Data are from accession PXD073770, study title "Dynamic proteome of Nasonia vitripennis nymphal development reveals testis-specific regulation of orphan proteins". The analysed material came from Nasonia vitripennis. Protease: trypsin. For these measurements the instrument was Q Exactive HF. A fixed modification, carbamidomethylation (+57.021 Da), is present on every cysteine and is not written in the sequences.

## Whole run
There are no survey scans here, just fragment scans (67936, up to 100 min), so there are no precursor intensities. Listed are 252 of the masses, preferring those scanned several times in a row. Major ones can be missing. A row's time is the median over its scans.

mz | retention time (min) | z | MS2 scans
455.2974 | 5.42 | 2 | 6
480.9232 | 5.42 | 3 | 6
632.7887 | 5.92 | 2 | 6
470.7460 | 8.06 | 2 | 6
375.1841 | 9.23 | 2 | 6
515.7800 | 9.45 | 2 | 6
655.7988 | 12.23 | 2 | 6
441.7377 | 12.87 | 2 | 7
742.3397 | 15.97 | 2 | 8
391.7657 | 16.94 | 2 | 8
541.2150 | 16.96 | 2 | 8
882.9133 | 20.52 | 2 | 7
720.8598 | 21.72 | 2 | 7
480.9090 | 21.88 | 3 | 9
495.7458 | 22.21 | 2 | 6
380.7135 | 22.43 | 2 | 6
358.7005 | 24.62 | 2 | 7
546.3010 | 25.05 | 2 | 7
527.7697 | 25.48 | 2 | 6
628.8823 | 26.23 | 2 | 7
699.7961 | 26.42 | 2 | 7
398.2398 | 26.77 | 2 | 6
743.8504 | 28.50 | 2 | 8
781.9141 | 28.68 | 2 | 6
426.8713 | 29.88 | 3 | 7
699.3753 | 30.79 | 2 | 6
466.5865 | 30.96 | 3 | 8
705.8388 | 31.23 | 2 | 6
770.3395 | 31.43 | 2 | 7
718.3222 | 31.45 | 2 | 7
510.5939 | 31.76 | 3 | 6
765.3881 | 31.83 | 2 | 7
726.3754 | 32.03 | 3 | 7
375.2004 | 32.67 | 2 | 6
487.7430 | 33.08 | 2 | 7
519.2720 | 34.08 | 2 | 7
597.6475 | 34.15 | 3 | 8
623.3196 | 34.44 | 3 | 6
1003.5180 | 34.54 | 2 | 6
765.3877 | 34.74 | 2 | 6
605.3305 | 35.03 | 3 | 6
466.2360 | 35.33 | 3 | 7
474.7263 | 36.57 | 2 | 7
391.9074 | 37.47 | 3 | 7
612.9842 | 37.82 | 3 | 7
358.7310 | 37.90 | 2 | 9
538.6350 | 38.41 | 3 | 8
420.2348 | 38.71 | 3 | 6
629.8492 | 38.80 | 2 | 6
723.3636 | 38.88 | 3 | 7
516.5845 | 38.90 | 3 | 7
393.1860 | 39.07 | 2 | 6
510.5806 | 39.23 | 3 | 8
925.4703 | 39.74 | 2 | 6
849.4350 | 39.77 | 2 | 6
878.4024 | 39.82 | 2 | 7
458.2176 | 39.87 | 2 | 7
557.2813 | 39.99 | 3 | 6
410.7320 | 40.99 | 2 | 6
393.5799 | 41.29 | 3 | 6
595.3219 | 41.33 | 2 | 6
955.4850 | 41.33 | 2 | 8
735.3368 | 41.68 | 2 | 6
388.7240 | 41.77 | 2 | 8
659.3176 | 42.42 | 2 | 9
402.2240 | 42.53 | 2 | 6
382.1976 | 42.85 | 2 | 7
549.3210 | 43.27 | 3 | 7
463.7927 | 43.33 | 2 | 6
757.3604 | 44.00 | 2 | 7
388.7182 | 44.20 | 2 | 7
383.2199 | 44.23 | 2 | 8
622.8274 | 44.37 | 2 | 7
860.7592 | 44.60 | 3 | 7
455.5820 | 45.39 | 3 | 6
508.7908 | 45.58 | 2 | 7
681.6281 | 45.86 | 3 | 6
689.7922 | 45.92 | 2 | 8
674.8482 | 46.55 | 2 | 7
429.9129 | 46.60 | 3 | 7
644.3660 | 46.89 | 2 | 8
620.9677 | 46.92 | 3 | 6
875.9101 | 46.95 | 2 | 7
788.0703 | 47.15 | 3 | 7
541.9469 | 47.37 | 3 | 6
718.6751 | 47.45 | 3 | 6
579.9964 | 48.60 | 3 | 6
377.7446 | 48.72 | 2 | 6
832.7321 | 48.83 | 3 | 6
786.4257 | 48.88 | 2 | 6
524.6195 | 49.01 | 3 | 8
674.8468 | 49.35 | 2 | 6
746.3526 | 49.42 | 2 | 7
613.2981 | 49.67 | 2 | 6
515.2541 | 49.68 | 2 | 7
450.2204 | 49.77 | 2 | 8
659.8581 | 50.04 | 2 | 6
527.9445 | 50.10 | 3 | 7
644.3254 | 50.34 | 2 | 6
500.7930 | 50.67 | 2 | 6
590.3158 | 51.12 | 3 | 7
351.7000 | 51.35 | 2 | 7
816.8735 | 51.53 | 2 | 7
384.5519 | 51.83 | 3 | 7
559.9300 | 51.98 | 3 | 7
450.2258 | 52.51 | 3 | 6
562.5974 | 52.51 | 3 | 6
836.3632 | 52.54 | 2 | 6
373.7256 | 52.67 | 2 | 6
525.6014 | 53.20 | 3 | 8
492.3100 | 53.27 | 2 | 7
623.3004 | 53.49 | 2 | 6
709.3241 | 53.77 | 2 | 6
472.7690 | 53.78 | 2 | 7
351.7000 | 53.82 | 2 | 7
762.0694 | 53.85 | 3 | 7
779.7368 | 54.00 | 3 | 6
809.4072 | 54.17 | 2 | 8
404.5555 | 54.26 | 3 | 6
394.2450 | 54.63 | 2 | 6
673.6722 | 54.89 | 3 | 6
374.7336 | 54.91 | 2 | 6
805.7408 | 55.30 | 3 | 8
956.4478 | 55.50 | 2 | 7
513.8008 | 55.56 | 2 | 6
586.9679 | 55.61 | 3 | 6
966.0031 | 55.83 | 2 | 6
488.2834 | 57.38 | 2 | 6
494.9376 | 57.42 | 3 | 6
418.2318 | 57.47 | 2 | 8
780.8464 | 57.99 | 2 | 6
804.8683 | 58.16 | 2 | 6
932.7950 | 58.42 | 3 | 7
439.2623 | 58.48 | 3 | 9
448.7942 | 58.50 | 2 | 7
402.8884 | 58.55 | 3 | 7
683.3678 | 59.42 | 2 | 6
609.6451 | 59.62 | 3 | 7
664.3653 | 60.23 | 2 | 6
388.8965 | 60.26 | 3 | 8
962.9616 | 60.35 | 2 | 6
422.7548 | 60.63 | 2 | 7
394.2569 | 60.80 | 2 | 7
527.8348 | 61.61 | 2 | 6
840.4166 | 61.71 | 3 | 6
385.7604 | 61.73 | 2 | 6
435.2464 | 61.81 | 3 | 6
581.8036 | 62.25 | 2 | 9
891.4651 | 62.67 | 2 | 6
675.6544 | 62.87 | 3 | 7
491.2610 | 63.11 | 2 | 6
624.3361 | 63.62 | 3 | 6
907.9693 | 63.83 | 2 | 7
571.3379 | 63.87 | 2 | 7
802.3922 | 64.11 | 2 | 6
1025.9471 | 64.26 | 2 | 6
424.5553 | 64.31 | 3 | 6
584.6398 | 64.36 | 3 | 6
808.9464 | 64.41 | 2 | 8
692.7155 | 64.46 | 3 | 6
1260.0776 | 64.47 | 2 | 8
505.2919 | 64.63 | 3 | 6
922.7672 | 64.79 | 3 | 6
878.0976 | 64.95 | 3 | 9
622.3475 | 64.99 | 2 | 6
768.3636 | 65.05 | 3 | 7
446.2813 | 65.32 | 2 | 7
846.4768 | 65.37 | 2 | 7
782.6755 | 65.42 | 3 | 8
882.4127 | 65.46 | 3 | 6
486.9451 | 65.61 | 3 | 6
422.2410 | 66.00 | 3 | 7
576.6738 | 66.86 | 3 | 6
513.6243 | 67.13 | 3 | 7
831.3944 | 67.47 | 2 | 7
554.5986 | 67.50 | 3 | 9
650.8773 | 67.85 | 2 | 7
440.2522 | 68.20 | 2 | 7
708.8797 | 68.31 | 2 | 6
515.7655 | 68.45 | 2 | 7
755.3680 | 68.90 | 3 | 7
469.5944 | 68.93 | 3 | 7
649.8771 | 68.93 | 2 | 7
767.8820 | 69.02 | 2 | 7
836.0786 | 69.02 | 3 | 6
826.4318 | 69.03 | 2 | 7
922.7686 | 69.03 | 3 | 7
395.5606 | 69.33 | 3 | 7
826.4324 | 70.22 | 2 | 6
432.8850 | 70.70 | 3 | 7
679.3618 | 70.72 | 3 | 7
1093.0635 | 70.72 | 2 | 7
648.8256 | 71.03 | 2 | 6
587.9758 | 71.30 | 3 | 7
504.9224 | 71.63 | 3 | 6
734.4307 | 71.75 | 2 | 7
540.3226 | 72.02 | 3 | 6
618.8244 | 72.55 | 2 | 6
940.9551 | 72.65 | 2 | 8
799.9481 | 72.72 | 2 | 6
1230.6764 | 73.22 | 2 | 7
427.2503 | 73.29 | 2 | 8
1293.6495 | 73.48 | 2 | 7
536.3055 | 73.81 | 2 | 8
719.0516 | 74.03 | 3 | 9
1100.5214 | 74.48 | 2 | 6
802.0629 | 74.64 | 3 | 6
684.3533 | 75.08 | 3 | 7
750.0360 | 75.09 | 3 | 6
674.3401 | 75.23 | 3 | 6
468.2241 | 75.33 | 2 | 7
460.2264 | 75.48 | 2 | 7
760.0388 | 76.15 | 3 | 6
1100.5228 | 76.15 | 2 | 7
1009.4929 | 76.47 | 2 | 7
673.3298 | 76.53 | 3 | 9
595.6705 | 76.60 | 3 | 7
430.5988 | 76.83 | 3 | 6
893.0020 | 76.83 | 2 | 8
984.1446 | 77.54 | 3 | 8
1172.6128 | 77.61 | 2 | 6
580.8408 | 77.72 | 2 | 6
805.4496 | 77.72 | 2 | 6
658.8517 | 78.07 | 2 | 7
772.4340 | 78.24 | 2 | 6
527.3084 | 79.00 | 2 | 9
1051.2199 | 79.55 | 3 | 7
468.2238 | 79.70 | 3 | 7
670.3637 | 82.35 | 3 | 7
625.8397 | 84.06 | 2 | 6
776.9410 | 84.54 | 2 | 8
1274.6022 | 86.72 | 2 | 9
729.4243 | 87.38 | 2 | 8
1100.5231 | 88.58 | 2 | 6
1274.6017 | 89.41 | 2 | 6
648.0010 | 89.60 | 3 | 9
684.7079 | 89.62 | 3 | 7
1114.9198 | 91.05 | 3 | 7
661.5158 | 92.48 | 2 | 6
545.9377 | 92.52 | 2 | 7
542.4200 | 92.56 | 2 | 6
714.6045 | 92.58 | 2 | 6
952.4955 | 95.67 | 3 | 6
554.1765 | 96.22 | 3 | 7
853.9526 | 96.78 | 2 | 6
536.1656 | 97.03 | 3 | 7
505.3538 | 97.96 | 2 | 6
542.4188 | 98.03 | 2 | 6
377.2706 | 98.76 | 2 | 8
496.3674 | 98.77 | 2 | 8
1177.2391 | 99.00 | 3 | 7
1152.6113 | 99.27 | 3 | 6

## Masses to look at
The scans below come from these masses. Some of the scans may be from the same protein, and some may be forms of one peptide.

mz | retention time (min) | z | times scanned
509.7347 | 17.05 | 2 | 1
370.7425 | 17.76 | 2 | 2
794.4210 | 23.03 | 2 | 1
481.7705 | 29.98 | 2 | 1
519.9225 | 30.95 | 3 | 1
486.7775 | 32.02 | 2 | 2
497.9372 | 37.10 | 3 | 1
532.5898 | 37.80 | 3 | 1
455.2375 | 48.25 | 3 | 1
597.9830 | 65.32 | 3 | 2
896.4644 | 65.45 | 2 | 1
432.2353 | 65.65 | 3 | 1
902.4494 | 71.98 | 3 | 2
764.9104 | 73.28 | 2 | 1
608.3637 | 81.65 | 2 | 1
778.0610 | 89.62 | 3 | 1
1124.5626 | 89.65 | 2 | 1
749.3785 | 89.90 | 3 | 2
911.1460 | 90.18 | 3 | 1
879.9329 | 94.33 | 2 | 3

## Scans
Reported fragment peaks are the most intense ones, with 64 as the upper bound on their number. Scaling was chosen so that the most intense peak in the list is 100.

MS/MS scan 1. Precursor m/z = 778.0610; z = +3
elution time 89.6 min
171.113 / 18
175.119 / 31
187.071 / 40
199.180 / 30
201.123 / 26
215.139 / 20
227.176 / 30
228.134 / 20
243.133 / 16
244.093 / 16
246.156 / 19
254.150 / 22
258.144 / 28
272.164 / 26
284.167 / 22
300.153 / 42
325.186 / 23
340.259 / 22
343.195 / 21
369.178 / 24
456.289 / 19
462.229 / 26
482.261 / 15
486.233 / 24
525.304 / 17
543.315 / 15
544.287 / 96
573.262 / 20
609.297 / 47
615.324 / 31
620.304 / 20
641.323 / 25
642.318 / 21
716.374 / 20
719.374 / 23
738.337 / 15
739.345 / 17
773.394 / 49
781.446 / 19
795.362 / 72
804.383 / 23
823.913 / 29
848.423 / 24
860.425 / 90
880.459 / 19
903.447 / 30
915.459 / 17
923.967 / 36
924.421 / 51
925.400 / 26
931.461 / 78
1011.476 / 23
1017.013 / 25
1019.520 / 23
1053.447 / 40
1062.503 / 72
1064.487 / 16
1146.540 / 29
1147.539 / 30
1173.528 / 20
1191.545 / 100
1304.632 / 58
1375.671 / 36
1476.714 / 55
Call: ADIWSLGITAIEMASGTAPYHK (99%)
Peaks accounted for:
| m/z | ion |
|---|---|
| 1191.545 | y11 |
| 544.287 | y4 |
| 860.425 | y8 |
| 931.461 | y9 |
| 1062.503 | y10 |
| 1304.632 | y12 |
| 1476.714 | y14 |
| 773.394 | y7 |
| 300.153 | b3 |
| 187.071 | b2 |
| 1375.671 | y13 |
| 923.967 | y18²⁺ |
| 615.324 | y5 |
| 823.913 | y16²⁺ |
| 258.144 | internal-SLG |
| 201.123 | internal-SL |
| 272.164 | a3 |
| 1017.013 | y19²⁺ |
| 486.233 | b4 |
| 284.167 | y2 |
| 343.195 | internal-GITA |
| 1173.528 | y11-H2O |
| 215.139 | internal-IT |
| 573.262 | b5 |
| 716.374 | y6 |
| 880.459 | y17²⁺ |
| 171.113 | internal-LG |
| 915.459 | y18-NH3²⁺ |
| 243.133 | internal-IE |
Probably mixed in: AFVHWYVGEGMEEGEFSEAR/3 at m/z 777.34, with y1 175.119, y2 246.156, y4 462.229, y5 609.297, b5 641.323, y6 738.337, y7 795.362, b6 804.383, b7 903.447, y9 1053.447, b10 1146.540

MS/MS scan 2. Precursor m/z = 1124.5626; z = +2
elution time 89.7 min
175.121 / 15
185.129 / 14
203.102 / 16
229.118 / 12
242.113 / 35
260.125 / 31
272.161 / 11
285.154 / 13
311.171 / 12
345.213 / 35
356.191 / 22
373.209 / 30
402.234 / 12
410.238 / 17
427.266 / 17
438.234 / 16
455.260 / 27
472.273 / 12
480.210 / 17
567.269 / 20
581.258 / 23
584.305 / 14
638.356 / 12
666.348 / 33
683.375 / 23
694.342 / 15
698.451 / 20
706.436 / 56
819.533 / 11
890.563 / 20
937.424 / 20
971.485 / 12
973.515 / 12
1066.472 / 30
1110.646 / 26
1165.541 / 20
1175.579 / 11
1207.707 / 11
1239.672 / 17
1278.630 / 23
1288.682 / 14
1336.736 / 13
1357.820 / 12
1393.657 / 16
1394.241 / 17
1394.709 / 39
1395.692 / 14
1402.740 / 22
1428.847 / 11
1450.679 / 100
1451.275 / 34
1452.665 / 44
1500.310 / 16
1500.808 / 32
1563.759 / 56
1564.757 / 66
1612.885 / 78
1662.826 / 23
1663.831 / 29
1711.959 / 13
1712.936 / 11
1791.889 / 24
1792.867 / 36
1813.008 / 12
Call: ALGNVEVIGDLVENELTSMDK isolated at M+2 (99%)
Peaks accounted for:
| m/z | ion |
|---|---|
| 1450.679 | y13 |
| 1564.757 | y14 13C |
| 1563.759 | y14 |
| 666.348 | b7-NH3 |
| 1066.472 | y9 |
| 1663.831 | y15 13C |
| 455.260 | b5 |
| 1791.889 | y16 |
| 581.258 | y5 |
| 1662.826 | y15 |
| 1278.630 | y11 |
| 683.375 | b7 |
| 356.191 | b4 |
| 567.269 | b6-NH3 |
| 937.424 | y8 |
| 1165.541 | y10 |
| 480.210 | y4 |
| 427.266 | a5 |
| 1393.657 | y12 |
| 438.234 | b5-NH3 |
| 694.342 | y6 |
| 185.129 | b2 |
| 584.305 | b6 |
| 285.154 | internal-LGN |

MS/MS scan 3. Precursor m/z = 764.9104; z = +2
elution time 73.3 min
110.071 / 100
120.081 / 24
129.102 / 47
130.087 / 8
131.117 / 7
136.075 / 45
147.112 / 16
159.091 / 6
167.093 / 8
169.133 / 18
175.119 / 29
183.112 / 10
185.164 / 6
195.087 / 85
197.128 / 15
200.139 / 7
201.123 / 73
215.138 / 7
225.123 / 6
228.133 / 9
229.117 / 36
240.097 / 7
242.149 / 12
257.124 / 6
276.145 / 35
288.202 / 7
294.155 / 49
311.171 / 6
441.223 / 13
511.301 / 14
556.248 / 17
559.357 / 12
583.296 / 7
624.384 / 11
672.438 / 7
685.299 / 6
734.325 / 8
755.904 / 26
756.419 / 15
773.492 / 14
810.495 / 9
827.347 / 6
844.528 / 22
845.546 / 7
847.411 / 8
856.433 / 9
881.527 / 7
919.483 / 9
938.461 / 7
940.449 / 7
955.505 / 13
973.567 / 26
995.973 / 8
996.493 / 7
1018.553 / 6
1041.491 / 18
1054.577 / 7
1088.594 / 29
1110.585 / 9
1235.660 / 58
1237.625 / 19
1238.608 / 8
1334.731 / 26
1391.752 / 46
Call: HGVFDEATIATVLR (99%)
Peaks accounted for:
| m/z | ion |
|---|---|
| 110.071 | immonium H |
| 195.087 | b2 |
| 201.123 | internal-TV |
| 1235.660 | y11 |
| 294.155 | b3 |
| 1391.752 | y13 |
| 276.145 | b3-H2O |
| 175.119 | y1 |
| 1088.594 | y10 |
| 755.904 | precursor-H2O²⁺ |
| 1334.731 | y12 |
| 973.567 | y9 |
| 120.081 | immonium F |
| 844.528 | y8 |
| 1041.491 | b10 |
| 556.248 | b5 |
| 197.128 | internal-TI-H2O |
| 773.492 | y7 |
| 441.223 | b4 |
| 559.357 | y5 |
| 183.112 | internal-TV-H2O |
| 167.093 | a2 |
| 215.138 | internal-TI |
| 288.202 | y2 |
| 672.438 | y6 |
| 685.299 | b6 |

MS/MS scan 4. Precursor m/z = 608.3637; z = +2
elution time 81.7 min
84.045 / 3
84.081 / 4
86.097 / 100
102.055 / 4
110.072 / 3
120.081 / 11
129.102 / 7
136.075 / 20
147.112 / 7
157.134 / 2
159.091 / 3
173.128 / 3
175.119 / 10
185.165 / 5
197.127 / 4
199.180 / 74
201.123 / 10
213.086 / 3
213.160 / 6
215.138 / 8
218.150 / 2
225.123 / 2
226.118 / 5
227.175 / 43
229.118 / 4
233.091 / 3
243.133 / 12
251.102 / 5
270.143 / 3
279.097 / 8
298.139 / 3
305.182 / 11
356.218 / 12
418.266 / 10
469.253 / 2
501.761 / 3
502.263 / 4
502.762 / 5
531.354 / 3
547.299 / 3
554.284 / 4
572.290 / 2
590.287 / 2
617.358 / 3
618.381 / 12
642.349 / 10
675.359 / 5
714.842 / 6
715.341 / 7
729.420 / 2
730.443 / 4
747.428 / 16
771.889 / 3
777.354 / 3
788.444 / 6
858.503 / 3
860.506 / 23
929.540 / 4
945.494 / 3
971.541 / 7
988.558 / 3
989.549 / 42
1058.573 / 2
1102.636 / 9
Call: ILELESILSAK (99%)
Peaks accounted for:
| m/z | ion |
|---|---|
| 86.097 | immonium L/I |
| 199.180 | a2 |
| 227.175 | b2 |
| 989.549 | y9 |
| 860.506 | y8 |
| 747.428 | y7 |
| 618.381 | y6 |
| 356.218 | b3 |
| 243.133 | internal-LE |
| 305.182 | y3 |
| 418.266 | y4 |
| 201.123 | y2-NH3 |
| 1102.636 | y10 |
| 215.138 | internal-LE-CO |
| 129.102 | y1-H2O |
| 971.541 | y9-H2O |
| 147.112 | y1 |
| 102.055 | immonium E |
| 84.081 | immonium K-NH3 |
| 531.354 | y5 |
| 84.045 | immonium E-H2O |
| 225.123 | internal-LE-H2O |
| 218.150 | y2 |
| 729.420 | y7-H2O |
Probably mixed in: DLSLLQIQMR/2 at m/z 608.84, with y1 175.119, b2 229.118, y4 547.299, y5 675.359, y6 788.444, y8 988.558

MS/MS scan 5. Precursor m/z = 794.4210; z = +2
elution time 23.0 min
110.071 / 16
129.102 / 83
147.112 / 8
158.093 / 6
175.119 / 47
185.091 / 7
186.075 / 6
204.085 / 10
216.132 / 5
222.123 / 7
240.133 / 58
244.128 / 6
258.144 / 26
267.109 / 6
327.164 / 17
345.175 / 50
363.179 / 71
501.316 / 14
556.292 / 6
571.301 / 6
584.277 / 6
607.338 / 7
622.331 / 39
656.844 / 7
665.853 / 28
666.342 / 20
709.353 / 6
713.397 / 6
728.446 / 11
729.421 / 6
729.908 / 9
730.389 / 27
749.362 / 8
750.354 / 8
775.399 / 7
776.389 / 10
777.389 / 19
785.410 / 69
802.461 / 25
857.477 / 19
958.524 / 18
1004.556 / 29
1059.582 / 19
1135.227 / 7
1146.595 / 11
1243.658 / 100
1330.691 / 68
Call: EKSPSTTEQVQVVR (99%)
Peaks accounted for:
| m/z | ion |
|---|---|
| 1243.658 | y11 |
| 785.410 | precursor-H2O²⁺ |
| 1330.691 | y12 |
| 240.133 | b2-H2O |
| 345.175 | b3 |
| 175.119 | y1 |
| 622.331 | y11²⁺ |
| 665.853 | y12²⁺ |
| 258.144 | b2 |
| 1059.582 | y9 |
| 857.477 | y7 |
| 958.524 | y8 |
| 327.164 | b3-H2O |
| 501.316 | y4 |
| 728.446 | y6 |
| 1146.595 | y10 |
| 729.908 | y13²⁺ |
| 185.091 | internal-SP |
| 656.844 | y12-H2O²⁺ |
| 158.093 | y1-NH3 |
| 216.132 | internal-KS |

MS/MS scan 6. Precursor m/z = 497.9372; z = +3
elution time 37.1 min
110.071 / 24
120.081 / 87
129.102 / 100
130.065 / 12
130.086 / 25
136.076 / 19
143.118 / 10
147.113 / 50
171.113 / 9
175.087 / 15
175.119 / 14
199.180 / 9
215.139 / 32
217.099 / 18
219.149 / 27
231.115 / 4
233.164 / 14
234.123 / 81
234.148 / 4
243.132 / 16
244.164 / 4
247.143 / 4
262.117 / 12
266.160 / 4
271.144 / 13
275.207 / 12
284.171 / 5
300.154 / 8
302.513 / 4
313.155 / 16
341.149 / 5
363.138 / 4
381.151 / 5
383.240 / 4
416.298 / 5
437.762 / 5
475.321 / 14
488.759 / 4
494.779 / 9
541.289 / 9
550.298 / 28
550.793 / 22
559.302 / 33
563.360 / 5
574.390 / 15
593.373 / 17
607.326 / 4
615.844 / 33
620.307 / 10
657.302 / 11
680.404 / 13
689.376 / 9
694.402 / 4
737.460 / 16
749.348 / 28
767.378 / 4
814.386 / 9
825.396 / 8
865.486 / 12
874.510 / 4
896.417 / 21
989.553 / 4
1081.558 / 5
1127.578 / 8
Call: NFIENHYVSLKK (99%)
Peaks accounted for:
| m/z | ion |
|---|---|
| 129.102 | y1-H2O |
| 120.081 | immonium F |
| 234.123 | a2 |
| 147.113 | y1 |
| 559.302 | y9²⁺ |
| 615.844 | y10²⁺ |
| 550.298 | y9-H2O²⁺ |
| 130.086 | y1-NH3 |
| 110.071 | immonium H |
| 550.793 | y9-NH3²⁺ |
| 136.076 | immonium Y |
| 737.460 | y6 |
| 574.390 | y5 |
| 475.321 | y4 |
| 275.207 | y2 |
| 262.117 | b2 |
| 689.376 | y11²⁺ |
| 494.779 | y8²⁺ |
| 437.762 | y7²⁺ |
| 381.151 | internal-ENH |
| 363.138 | internal-ENH-H2O |
| 874.510 | y7 |
| 607.326 | y10-NH3²⁺ |
Probably mixed in: IEGLSEGQSPIVHK/3 at m/z 498.60, with b2 243.132, y2 284.171, b3 300.154, y3 383.240, y5 593.373, y6 680.404, b8 814.386, y8 865.486, y10 1081.558

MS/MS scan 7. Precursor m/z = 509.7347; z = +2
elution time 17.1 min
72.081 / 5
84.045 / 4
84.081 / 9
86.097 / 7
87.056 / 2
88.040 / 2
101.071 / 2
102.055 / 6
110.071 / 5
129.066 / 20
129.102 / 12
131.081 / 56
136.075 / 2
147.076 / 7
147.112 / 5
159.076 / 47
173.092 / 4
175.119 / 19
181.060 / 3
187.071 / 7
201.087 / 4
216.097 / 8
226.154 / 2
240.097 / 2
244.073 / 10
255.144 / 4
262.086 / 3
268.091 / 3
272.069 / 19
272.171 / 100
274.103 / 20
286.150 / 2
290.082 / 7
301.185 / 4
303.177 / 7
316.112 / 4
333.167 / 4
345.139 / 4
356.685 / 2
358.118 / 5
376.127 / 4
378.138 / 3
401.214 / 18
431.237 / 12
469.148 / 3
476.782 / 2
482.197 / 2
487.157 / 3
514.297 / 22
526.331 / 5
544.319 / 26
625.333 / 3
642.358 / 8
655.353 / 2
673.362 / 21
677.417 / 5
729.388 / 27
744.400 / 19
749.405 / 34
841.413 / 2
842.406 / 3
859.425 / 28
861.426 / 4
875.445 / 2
Call: ECSQIEPR (99%)
Peaks accounted for:
| m/z | ion |
|---|---|
| 272.171 | y2 |
| 729.388 | y6 |
| 514.297 | y4 |
| 175.119 | y1 |
| 272.069 | b2-H2O |
| 401.214 | y3 |
| 642.358 | y5 |
| 86.097 | immonium L/I |
| 290.082 | b2 |
| 102.055 | a1 |
| 358.118 | internal-CSQ-H2O |
| 255.144 | y2-NH3 |
| 84.045 | immonium E-H2O |
| 376.127 | internal-CSQ |
| 487.157 | b4-H2O |
| 262.086 | a2 |
| 625.333 | y5-NH3 |
| 101.071 | immonium Q |
| 356.685 | y6-NH3²⁺ |
Probably mixed in: SADAELQQR/2 at m/z 509.25, with b2 159.076, b3 274.103, y2 303.177, b4 345.139, y3 431.237, y4 544.319, y5 673.362, y6 744.400, y7 859.425

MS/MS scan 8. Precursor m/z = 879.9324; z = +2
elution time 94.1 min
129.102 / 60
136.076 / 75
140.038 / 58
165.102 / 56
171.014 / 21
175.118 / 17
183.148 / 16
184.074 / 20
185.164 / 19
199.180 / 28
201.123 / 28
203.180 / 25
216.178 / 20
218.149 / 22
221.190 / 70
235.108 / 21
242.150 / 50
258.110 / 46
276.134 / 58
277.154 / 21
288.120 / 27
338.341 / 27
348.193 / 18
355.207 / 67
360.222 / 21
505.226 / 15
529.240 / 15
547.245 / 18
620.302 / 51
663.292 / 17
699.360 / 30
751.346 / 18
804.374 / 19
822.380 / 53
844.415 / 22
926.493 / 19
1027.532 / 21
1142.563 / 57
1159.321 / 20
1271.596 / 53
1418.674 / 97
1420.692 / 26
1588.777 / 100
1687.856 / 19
Call: none found

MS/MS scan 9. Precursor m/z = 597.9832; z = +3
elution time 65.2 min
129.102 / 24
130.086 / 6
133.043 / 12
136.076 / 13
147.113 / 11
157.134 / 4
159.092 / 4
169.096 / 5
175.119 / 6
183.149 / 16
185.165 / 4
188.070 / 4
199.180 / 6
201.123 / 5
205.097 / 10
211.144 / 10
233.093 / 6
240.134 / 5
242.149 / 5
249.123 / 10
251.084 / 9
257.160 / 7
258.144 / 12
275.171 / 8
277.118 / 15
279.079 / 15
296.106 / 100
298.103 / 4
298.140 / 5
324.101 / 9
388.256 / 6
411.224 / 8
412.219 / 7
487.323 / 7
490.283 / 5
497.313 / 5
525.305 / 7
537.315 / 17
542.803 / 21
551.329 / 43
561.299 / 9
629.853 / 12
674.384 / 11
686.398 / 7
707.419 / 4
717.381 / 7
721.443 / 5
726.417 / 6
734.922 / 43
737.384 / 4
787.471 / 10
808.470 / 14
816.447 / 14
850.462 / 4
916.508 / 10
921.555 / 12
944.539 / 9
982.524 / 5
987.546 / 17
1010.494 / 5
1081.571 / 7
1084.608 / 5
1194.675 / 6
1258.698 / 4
Call: CYPLSNLKVDDVLQK (99%)
Peaks accounted for:
| m/z | ion |
|---|---|
| 296.106 | a2 |
| 734.922 | y13²⁺ |
| 129.102 | y1-H2O |
| 183.149 | internal-PL-CO |
| 816.447 | y7 |
| 136.076 | immonium Y |
| 258.144 | y2-NH3 |
| 629.853 | y11²⁺ |
| 133.043 | a1 |
| 147.113 | y1 |
| 211.144 | internal-PL |
| 324.101 | b2 |
| 944.539 | y8 |
| 275.171 | y2 |
| 686.398 | y12²⁺ |
| 717.381 | y6 |
| 487.323 | y4 |
| 525.305 | internal-PLSNL |
| 257.160 | y2-H2O |
| 412.219 | internal-PLSN |
| 130.086 | y1-NH3 |
| 388.256 | y3 |
| 490.283 | y13³⁺ |
| 242.149 | internal-LQ |
| 201.123 | internal-LS |
| 1258.698 | y11 |

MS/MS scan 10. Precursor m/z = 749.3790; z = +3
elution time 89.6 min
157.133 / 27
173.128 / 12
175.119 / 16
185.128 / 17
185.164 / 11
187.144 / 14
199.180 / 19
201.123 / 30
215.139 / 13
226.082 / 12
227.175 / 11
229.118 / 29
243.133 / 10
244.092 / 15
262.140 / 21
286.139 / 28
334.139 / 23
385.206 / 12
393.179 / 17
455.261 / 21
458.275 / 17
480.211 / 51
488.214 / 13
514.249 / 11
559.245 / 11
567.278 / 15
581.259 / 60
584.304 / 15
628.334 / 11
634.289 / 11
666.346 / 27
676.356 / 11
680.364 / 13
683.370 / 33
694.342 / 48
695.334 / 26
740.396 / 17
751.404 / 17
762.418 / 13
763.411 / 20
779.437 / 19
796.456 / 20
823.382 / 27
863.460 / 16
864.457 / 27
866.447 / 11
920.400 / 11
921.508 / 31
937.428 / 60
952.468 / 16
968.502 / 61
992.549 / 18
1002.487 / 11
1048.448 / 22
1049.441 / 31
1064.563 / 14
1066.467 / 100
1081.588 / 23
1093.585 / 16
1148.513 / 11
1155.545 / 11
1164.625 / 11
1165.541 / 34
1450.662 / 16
Call: ALGNVEVIGDLVENELTSMDK (99%)
Peaks accounted for:
| m/z | ion |
|---|---|
| 1066.467 | y9 |
| 968.502 | b10 |
| 581.259 | y5 |
| 937.428 | y8 |
| 480.211 | y4 |
| 694.342 | y6 |
| 1165.541 | y10 |
| 683.370 | b7 |
| 1049.441 | y9-NH3 |
| 201.123 | internal-VE-CO |
| 229.118 | internal-VE |
| 286.139 | internal-IGD |
| 666.346 | b7-NH3 |
| 823.382 | y7 |
| 157.133 | a2 |
| 1081.588 | b11 |
| 262.140 | y2 |
| 455.261 | b5 |
| 796.456 | b8 |
| 185.128 | b2 |
| 393.179 | y3 |
| 1450.662 | y13 |
| 584.304 | b6 |
| 244.092 | internal-EN |
| 567.278 | b6-NH3 |
| 187.144 | internal-LT-CO |
| 1064.563 | b11-NH3 |
| 215.139 | internal-LT |
| 385.206 | internal-VIGD |
| 226.082 | internal-EN-H2O |
| 1148.513 | y10-NH3 |
| 920.400 | y8-NH3 |
| 243.133 | internal-EL |

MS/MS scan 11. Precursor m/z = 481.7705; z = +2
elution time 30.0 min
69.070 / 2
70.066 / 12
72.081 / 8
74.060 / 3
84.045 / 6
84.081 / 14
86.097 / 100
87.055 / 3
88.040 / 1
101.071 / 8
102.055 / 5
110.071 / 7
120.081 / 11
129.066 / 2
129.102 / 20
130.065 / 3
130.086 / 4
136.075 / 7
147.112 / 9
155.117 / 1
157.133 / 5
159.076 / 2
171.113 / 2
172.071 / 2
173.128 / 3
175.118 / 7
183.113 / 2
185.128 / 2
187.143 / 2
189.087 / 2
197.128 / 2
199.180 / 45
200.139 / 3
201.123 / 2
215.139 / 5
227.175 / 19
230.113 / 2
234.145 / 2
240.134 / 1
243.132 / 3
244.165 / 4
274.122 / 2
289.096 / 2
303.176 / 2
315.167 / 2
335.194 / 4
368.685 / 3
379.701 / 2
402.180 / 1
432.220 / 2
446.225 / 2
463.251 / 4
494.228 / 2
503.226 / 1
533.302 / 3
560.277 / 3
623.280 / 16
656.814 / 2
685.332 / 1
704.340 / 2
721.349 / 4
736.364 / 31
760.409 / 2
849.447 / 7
Call: ILLCQTSK (99%)
Peaks accounted for:
| m/z | ion |
|---|---|
| 86.097 | immonium L/I |
| 199.180 | a2 |
| 736.364 | y6 |
| 129.102 | y1-H2O |
| 227.175 | b2 |
| 623.280 | y5 |
| 84.081 | immonium K-NH3 |
| 147.112 | y1 |
| 101.071 | immonium Q |
| 849.447 | y7 |
| 84.045 | immonium Q-NH3 |
| 130.086 | y1-NH3 |
| 463.251 | y4 |
| 335.194 | y3 |
| 368.685 | y6²⁺ |
| 74.060 | immonium T |
| 274.122 | internal-LC |
| 289.096 | internal-CQ |
| 234.145 | y2 |
| 189.087 | internal-TS |
| 446.225 | y4-NH3 |
| 230.113 | internal-QT |
| 503.226 | internal-LCQT |
| 402.180 | internal-LCQ |

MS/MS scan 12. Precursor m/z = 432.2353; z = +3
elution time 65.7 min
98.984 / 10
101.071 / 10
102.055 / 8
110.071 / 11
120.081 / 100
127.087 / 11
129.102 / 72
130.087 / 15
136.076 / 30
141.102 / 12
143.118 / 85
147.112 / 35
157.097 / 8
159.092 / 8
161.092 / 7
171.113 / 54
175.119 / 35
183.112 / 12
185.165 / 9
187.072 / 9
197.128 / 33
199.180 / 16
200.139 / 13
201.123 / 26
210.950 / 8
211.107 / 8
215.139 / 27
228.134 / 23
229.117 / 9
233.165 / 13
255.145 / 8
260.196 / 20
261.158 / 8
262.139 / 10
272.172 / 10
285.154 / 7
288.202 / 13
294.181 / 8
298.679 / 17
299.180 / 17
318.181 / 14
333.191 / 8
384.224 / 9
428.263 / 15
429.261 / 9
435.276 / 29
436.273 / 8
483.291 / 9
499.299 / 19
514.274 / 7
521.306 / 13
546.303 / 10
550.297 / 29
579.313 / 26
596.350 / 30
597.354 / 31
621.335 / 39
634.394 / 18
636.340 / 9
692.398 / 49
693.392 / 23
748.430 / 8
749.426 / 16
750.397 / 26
Call: [+42.0106]-KMMKIGFVGGGK (30%)
Peaks accounted for:
| m/z | ion |
|---|---|
| 120.081 | immonium F |
| 143.118 | a1 |
| 129.102 | y1-H2O |
| 171.113 | b1 |
| 621.335 | y7 |
| 147.112 | y1 |
| 130.087 | y1-NH3 |
| 318.181 | y4 |
| 261.158 | y3 |
Probably mixed in: GVQVVVIPAGVPR/3 at m/z 430.93, with b2 157.097, y1 175.119, y2 272.172, b3 285.154, b4 384.224, y4 428.263, b5 483.291, y5 499.299, y6 596.350

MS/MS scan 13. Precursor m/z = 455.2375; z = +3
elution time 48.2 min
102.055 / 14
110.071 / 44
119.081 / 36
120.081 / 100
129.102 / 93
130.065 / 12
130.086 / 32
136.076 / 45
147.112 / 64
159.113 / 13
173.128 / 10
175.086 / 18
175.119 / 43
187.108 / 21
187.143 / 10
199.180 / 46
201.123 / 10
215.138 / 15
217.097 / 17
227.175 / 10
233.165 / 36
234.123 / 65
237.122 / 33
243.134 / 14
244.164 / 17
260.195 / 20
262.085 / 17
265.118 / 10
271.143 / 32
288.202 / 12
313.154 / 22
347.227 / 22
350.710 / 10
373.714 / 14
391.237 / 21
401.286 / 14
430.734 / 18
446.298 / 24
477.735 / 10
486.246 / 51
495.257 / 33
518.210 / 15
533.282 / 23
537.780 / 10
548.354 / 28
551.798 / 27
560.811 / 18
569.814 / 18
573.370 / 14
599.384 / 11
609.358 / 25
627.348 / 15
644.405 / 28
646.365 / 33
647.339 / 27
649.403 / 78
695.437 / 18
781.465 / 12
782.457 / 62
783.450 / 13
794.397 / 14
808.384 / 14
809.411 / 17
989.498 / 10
Against scan 6, the neutral mass is about 128.10 Da lighter. The peaks in common include scan 6's y1. Moved by the same mass, divided by the ion's charge: that scan's y4 to 347.227 (y3 here), y5 to 446.298 (y4 here), y6 to 609.358 (y5 here), y7²⁺ to 373.714 (y6²⁺ here), y8²⁺ to 430.734 (y7²⁺ here).
Call: NFIENHYVSLK (99%)
Peaks accounted for:
| m/z | ion |
|---|---|
| 120.081 | immonium F |
| 129.102 | y1-H2O |
| 234.123 | a2 |
| 147.112 | y1 |
| 486.246 | y8-H2O²⁺ |
| 136.076 | immonium Y |
| 110.071 | immonium H |
| 495.257 | y8²⁺ |
| 130.086 | y1-NH3 |
| 551.798 | y9²⁺ |
| 609.358 | y5 |
| 446.298 | y4 |
| 347.227 | y3 |
| 260.195 | y2 |
| 430.734 | y7²⁺ |
| 215.138 | y4-NH3²⁺ |
| 373.714 | y6²⁺ |
| 102.055 | immonium E |
| 989.498 | y8 |

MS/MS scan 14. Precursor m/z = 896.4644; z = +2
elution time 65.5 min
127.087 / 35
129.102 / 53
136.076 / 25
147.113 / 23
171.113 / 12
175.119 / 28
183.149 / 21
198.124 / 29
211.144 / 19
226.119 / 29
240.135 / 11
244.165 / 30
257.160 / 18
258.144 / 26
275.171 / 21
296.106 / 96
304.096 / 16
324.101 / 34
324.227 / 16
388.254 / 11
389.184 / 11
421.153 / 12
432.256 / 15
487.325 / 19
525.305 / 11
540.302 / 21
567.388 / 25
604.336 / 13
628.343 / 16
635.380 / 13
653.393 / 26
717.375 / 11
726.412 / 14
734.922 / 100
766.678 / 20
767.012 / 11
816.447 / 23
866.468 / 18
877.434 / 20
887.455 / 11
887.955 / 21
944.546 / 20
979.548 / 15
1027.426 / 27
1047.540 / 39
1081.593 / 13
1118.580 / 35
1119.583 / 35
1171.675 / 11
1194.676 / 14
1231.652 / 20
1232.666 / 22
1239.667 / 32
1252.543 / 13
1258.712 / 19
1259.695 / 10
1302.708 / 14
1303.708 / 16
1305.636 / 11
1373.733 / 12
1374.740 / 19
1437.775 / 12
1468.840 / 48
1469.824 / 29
Same neutral mass as scan 9, in a different charge state and at about the same time. Shared peaks include that scan's y2, y3, y4, y6, y7, y8, y11 and y13²⁺.
Call: CYPLSNLKVDDVLQK (90%)
Peaks accounted for:
| m/z | ion |
|---|---|
| 734.922 | y13²⁺ |
| 296.106 | a2 |
| 129.102 | y1-H2O |
| 1468.840 | y13 |
| 324.101 | b2 |
| 258.144 | y2-NH3 |
| 136.076 | immonium Y |
| 816.447 | y7 |
| 147.113 | y1 |
| 275.171 | y2 |
| 887.955 | precursor-NH3²⁺ |
| 944.546 | y8 |
| 1258.712 | y11 |
| 487.325 | y4 |
| 257.160 | y2-H2O |
| 726.412 | y13-NH3²⁺ |
| 421.153 | b3 |
| 1171.675 | y10 |
| 525.305 | internal-PLSNL |
| 388.254 | y3 |
| 717.375 | y6 |
| 1305.636 | b11 |
| 887.455 | precursor-H2O²⁺ |

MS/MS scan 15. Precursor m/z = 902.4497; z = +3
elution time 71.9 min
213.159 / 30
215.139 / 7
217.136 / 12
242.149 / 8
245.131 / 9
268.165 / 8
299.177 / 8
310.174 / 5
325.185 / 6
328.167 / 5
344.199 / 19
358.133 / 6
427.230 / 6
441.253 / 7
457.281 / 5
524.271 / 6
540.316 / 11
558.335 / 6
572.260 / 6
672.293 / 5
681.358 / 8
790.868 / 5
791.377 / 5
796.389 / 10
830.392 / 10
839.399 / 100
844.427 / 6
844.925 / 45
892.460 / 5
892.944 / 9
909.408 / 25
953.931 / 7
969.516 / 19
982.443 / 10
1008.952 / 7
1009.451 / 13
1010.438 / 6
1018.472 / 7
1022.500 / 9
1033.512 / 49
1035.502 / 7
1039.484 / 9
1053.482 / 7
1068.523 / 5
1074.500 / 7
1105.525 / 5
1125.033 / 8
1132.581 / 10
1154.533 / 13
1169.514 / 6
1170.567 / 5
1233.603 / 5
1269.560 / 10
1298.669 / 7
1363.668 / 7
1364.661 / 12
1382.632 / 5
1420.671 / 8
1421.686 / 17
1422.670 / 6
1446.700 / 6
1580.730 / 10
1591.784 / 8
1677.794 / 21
Call: VLMLTLQNDPPTLDTAADDKDQYK (99%)
Peaks accounted for:
| m/z | ion |
|---|---|
| 839.399 | y15²⁺ |
| 213.159 | b2 |
| 1677.794 | y15 |
| 344.199 | b3 |
| 1009.451 | y18-NH3²⁺ |
| 1154.533 | y10 |
| 217.136 | internal-LM-CO |
| 540.316 | b5-H2O |
| 1580.730 | y14 |
| 1269.560 | y11 |
| 982.443 | y8 |
| 830.392 | y15-H2O²⁺ |
| 796.389 | y6 |
| 245.131 | internal-LM |
| 242.149 | internal-LQ |
| 681.358 | y5 |
| 1125.033 | y20²⁺ |
| 953.931 | y17²⁺ |
| 1053.482 | y9 |
| 1074.500 | y19²⁺ |
| 1008.952 | y18-H2O²⁺ |
| 215.139 | internal-LT |
| 558.335 | b5 |
| 358.133 | internal-QND |
| 524.271 | internal-PPTLD |
| 1382.632 | y12 |
| 457.281 | b4 |
| 310.174 | y2 |
| 1068.523 | b20-NH3²⁺ |
| 790.868 | y14²⁺ |

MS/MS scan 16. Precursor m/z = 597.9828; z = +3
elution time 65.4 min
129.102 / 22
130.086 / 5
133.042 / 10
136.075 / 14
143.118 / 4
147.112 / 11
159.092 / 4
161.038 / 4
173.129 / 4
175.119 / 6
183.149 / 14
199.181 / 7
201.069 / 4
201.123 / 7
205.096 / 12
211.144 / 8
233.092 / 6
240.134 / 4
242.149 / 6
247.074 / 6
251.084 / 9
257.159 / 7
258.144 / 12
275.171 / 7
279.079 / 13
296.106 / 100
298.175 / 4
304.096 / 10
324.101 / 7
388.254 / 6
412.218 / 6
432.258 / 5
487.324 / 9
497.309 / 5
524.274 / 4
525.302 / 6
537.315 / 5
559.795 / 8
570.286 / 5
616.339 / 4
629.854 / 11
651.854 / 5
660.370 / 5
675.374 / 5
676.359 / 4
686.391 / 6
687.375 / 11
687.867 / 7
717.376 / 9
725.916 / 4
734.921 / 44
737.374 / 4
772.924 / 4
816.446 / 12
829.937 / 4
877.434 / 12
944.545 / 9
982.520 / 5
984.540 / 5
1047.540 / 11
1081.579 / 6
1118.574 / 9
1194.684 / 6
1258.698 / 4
Same precursor as scan 9 and at about the same time. Recurring here: scan 9's y4, y6, y7, y8, y11, y11²⁺, y12²⁺ and y13²⁺.
Call: CYPLSNLKVDDVLQK (99%)
Peaks accounted for:
| m/z | ion |
|---|---|
| 296.106 | a2 |
| 734.921 | y13²⁺ |
| 129.102 | y1-H2O |
| 136.075 | immonium Y |
| 183.149 | internal-PL-CO |
| 258.144 | y2-NH3 |
| 816.446 | y7 |
| 147.112 | y1 |
| 629.854 | y11²⁺ |
| 133.042 | a1 |
| 944.545 | y8 |
| 487.324 | y4 |
| 717.376 | y6 |
| 211.144 | internal-PL |
| 201.123 | internal-LS |
| 324.101 | b2 |
| 275.171 | y2 |
| 257.159 | y2-H2O |
| 686.391 | y12²⁺ |
| 412.218 | internal-PLSN |
| 388.254 | y3 |
| 525.302 | internal-PLSNL |
| 242.149 | internal-LQ |
| 130.086 | y1-NH3 |
| 725.916 | y13-H2O²⁺ |
| 173.129 | internal-LS-CO |
| 1258.698 | y11 |
| 298.175 | internal-PLS |

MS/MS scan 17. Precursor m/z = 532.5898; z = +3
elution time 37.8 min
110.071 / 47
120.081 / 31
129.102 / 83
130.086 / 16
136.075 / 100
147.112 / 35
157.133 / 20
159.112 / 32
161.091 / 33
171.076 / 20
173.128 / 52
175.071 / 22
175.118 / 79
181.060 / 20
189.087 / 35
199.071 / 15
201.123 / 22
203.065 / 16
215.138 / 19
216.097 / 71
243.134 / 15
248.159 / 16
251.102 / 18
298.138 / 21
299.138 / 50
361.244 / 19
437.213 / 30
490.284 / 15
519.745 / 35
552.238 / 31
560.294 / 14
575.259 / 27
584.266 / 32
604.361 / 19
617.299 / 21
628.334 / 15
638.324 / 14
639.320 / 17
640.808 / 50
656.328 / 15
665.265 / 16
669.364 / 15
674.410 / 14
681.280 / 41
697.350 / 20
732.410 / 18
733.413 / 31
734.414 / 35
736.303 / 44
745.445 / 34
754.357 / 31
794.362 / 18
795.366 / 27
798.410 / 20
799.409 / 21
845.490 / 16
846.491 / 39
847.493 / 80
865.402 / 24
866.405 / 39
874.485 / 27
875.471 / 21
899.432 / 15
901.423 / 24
Call: DSLIEHFHQENAR (99%)
Peaks accounted for:
| m/z | ion |
|---|---|
| 175.118 | y1 |
| 640.808 | y10²⁺ |
| 110.071 | immonium H |
| 519.745 | y8²⁺ |
| 584.266 | y9²⁺ |
| 754.357 | y6 |
| 120.081 | immonium F |
| 575.259 | y9-H2O²⁺ |
| 901.423 | y7 |
| 175.071 | a2 |
| 298.138 | b3-H2O |
| 617.299 | y5 |
| 697.350 | y11²⁺ |
| 203.065 | b2 |
Probably mixed in: KNPTNTAALEDFDR/3 at m/z 531.26, with y3 437.213, y4 552.238, y5 681.280, y6 794.362, b8 798.410, y7 865.402

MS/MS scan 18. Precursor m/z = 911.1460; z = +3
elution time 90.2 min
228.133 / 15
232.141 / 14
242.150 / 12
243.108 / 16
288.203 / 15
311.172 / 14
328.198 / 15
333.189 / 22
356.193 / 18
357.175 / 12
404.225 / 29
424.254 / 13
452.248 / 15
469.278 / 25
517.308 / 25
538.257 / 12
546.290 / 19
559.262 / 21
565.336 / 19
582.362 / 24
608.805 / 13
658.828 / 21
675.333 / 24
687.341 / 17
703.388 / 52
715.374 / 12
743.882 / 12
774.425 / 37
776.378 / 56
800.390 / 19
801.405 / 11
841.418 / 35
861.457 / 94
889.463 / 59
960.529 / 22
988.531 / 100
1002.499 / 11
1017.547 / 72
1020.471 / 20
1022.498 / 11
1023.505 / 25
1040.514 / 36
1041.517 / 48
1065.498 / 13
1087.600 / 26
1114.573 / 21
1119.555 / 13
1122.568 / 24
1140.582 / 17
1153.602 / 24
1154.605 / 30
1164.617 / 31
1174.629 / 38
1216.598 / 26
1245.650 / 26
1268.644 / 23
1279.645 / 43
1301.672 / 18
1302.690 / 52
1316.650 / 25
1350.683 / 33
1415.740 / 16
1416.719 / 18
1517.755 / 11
Call: AGNILLGEDGTVQIADFGVSAWLATGR (90%)
Peaks accounted for:
| m/z | ion |
|---|---|
| 861.457 | y8 |
| 1017.547 | y10 |
| 703.388 | y6 |
| 1041.517 | b11 |
| 1279.645 | y12 |
| 774.425 | y7 |
| 1350.683 | y13 |
| 1164.617 | y11 |
| 404.225 | y4 |
| 1023.505 | b11-H2O |
| 469.278 | b5 |
| 517.308 | y5 |
| 1122.568 | b12-H2O |
| 582.362 | b6 |
| 1268.644 | b13 |
| 333.189 | y3 |
| 960.529 | y9 |
| 565.336 | b6-NH3 |
| 356.193 | b4 |
| 1140.582 | b12 |
| 243.108 | b3 |
| 228.133 | internal-NI |
| 328.198 | a4 |
| 452.248 | b5-NH3 |
| 232.141 | y2 |
| 242.150 | internal-QI |

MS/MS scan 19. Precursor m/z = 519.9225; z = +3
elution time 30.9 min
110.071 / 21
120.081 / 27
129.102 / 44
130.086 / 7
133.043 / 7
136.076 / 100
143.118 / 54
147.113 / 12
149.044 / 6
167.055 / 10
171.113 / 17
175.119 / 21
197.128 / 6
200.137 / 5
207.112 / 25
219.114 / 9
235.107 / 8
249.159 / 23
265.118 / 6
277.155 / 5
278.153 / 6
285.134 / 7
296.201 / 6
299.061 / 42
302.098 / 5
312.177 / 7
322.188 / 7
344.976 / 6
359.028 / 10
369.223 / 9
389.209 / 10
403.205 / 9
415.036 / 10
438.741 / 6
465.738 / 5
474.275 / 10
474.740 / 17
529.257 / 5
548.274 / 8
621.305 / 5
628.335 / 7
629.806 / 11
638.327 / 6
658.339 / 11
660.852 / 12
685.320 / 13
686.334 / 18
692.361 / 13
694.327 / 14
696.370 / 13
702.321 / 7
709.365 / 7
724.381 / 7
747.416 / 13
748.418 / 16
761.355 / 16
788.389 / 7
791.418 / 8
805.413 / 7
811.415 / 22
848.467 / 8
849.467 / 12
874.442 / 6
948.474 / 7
Call: GLEYFHSNGQIHR (99%)
Peaks accounted for:
| m/z | ion |
|---|---|
| 136.076 | immonium Y |
| 143.118 | a2 |
| 120.081 | immonium F |
| 811.415 | y7 |
| 175.119 | y1 |
| 110.071 | immonium H |
| 474.740 | y8²⁺ |
| 171.113 | b2 |
| 694.327 | y11²⁺ |
| 685.320 | y11-H2O²⁺ |
| 629.806 | y10²⁺ |
| 548.274 | y9²⁺ |
| 285.134 | internal-FH |
| 948.474 | y8 |
| 724.381 | y6 |
| 312.177 | y2 |
| 465.738 | y8-H2O²⁺ |

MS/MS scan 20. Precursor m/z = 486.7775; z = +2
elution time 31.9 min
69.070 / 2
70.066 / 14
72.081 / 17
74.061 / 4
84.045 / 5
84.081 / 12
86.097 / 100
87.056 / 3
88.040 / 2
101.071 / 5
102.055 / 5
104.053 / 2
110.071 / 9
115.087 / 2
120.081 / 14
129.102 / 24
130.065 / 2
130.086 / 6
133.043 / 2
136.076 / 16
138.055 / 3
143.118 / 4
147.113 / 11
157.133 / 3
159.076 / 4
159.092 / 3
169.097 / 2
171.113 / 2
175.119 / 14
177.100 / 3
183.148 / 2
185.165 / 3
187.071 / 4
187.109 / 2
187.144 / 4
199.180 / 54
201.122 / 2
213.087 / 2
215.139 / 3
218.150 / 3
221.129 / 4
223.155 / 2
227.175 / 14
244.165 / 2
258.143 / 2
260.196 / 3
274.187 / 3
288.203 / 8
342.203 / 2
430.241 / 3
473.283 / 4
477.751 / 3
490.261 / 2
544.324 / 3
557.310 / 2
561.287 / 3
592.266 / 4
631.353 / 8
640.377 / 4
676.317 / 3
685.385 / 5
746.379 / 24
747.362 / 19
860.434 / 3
Call: LIDSAGQIR (99%)
Peaks accounted for:
| m/z | ion |
|---|---|
| 86.097 | immonium L/I |
| 199.180 | a2 |
| 746.379 | y7 |
| 227.175 | b2 |
| 175.119 | y1 |
| 288.203 | y2 |
| 631.353 | y6 |
| 84.045 | immonium Q-NH3 |
| 101.071 | immonium Q |
| 159.076 | internal-SA |
| 473.283 | y4 |
| 430.241 | y8²⁺ |
| 544.324 | y5 |
| 88.040 | immonium D |
| 342.203 | b3 |

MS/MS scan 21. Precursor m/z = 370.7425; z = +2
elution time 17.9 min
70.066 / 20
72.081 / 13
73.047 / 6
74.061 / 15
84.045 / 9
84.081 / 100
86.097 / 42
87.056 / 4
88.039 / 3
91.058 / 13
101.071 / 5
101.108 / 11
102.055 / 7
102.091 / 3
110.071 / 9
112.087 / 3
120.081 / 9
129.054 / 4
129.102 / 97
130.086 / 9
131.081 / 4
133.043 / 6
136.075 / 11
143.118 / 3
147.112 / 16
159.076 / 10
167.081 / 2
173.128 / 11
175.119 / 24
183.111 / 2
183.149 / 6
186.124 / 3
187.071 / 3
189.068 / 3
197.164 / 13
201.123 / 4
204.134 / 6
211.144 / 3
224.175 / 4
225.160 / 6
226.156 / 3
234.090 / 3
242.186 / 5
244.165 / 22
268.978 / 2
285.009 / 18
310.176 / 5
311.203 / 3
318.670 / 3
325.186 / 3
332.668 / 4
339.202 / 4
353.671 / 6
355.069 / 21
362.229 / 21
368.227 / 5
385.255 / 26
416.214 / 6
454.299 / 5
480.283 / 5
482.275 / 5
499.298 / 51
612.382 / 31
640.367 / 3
Call: KAVGLPR (90%)
Peaks accounted for:
| m/z | ion |
|---|---|
| 84.081 | immonium K-NH3 |
| 86.097 | immonium L/I |
| 612.382 | y6 |
| 385.255 | y3 |
| 175.119 | y1 |
| 362.229 | precursor-NH3²⁺ |
| 70.066 | immonium P |
| 72.081 | immonium V |
| 101.108 | a1 |
| 368.227 | y3-NH3 |
| 339.202 | b4-NH3 |
| 226.156 | b5-H2O²⁺ |
| 112.087 | immonium R-NH3 |
| 183.111 | b2-NH3 |

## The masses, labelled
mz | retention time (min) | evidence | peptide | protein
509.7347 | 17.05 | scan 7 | ECSQIEPR | NADH dehydrogenase [ubiquinone] 1 alpha subcomplex subunit 2 (A0A7M6UVE9)
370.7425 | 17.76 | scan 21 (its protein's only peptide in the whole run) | KAVGLPR | Sodium leak channel NALCN (A0A7M7QAX2) (rests on one peptide)
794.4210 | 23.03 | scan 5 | EKSPSTTEQVQVVR | Huntingtin interacting protein 1 (A0A7M7G6B8)
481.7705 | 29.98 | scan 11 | ILLCQTSK | NADH dehydrogenase [ubiquinone] 1 alpha subcomplex subunit 2 (A0A7M6UVE9)
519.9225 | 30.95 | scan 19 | GLEYFHSNGQIHR | non-specific serine/threonine protein kinase (A0A7M7H8M9)
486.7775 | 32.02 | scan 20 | LIDSAGQIR | non-specific serine/threonine protein kinase (A0A7M7H8M9)
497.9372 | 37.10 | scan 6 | NFIENHYVSLKK | NADH dehydrogenase [ubiquinone] 1 alpha subcomplex subunit 2 (A0A7M6UVE9)
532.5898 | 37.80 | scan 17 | DSLIEHFHQENAR | Huntingtin interacting protein 1 (A0A7M7G6B8)
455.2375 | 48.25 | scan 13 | NFIENHYVSLK | NADH dehydrogenase [ubiquinone] 1 alpha subcomplex subunit 2 (A0A7M6UVE9)
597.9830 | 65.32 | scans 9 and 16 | CYPLSNLKVDDVLQK | NADH dehydrogenase [ubiquinone] 1 alpha subcomplex subunit 2 (A0A7M6UVE9)
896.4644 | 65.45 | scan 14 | CYPLSNLKVDDVLQK | NADH dehydrogenase [ubiquinone] 1 alpha subcomplex subunit 2 (A0A7M6UVE9)
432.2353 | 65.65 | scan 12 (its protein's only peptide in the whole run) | [+42.0106]-KMMKIGFVGGGK (only a guess) | P5CR, if the peptide is right (rests on one peptide)
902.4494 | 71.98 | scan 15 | VLMLTLQNDPPTLDTAADDKDQYK | non-specific serine/threonine protein kinase (A0A7M7H8M9)
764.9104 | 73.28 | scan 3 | HGVFDEATIATVLR | non-specific serine/threonine protein kinase (A0A7M7H8M9)
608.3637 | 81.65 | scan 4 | ILELESILSAK | Huntingtin interacting protein 1 (A0A7M7G6B8)
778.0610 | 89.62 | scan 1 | ADIWSLGITAIEMASGTAPYHK | non-specific serine/threonine protein kinase (A0A7M7H8M9)
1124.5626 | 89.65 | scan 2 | ALGNVEVIGDLVENELTSMDK isolated at M+2 | Huntingtin interacting protein 1 (A0A7M7G6B8)
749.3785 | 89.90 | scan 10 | ALGNVEVIGDLVENELTSMDK | Huntingtin interacting protein 1 (A0A7M7G6B8)
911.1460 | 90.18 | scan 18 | AGNILLGEDGTVQIADFGVSAWLATGR | non-specific serine/threonine protein kinase (A0A7M7H8M9)
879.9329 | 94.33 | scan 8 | unknown | -

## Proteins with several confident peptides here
- Scans 1, 3, 15, 18, 19 and 20: 6 peptides of non-specific serine/threonine protein kinase (A0A7M7H8M9). These scans cover residues 366-379, 384-396, 400-426, 462-483, 489-512 and 707-715 of its 746 residues.
- Scans 2, 4, 5, 10 and 17: 4 peptides of Huntingtin interacting protein 1 (A0A7M7G6B8). These scans cover residues 343-355, 378-388, 693-706 and 722-742 of its 967 residues.
- Scans 6, 7, 9, 11, 13, 14 and 16: 5 peptides of NADH dehydrogenase [ubiquinone] 1 alpha subcomplex subunit 2 (100117608, A0A7M6UVE9). These scans cover residues 15-22, 29-40, 51-58 and 70-84 of its 92 residues.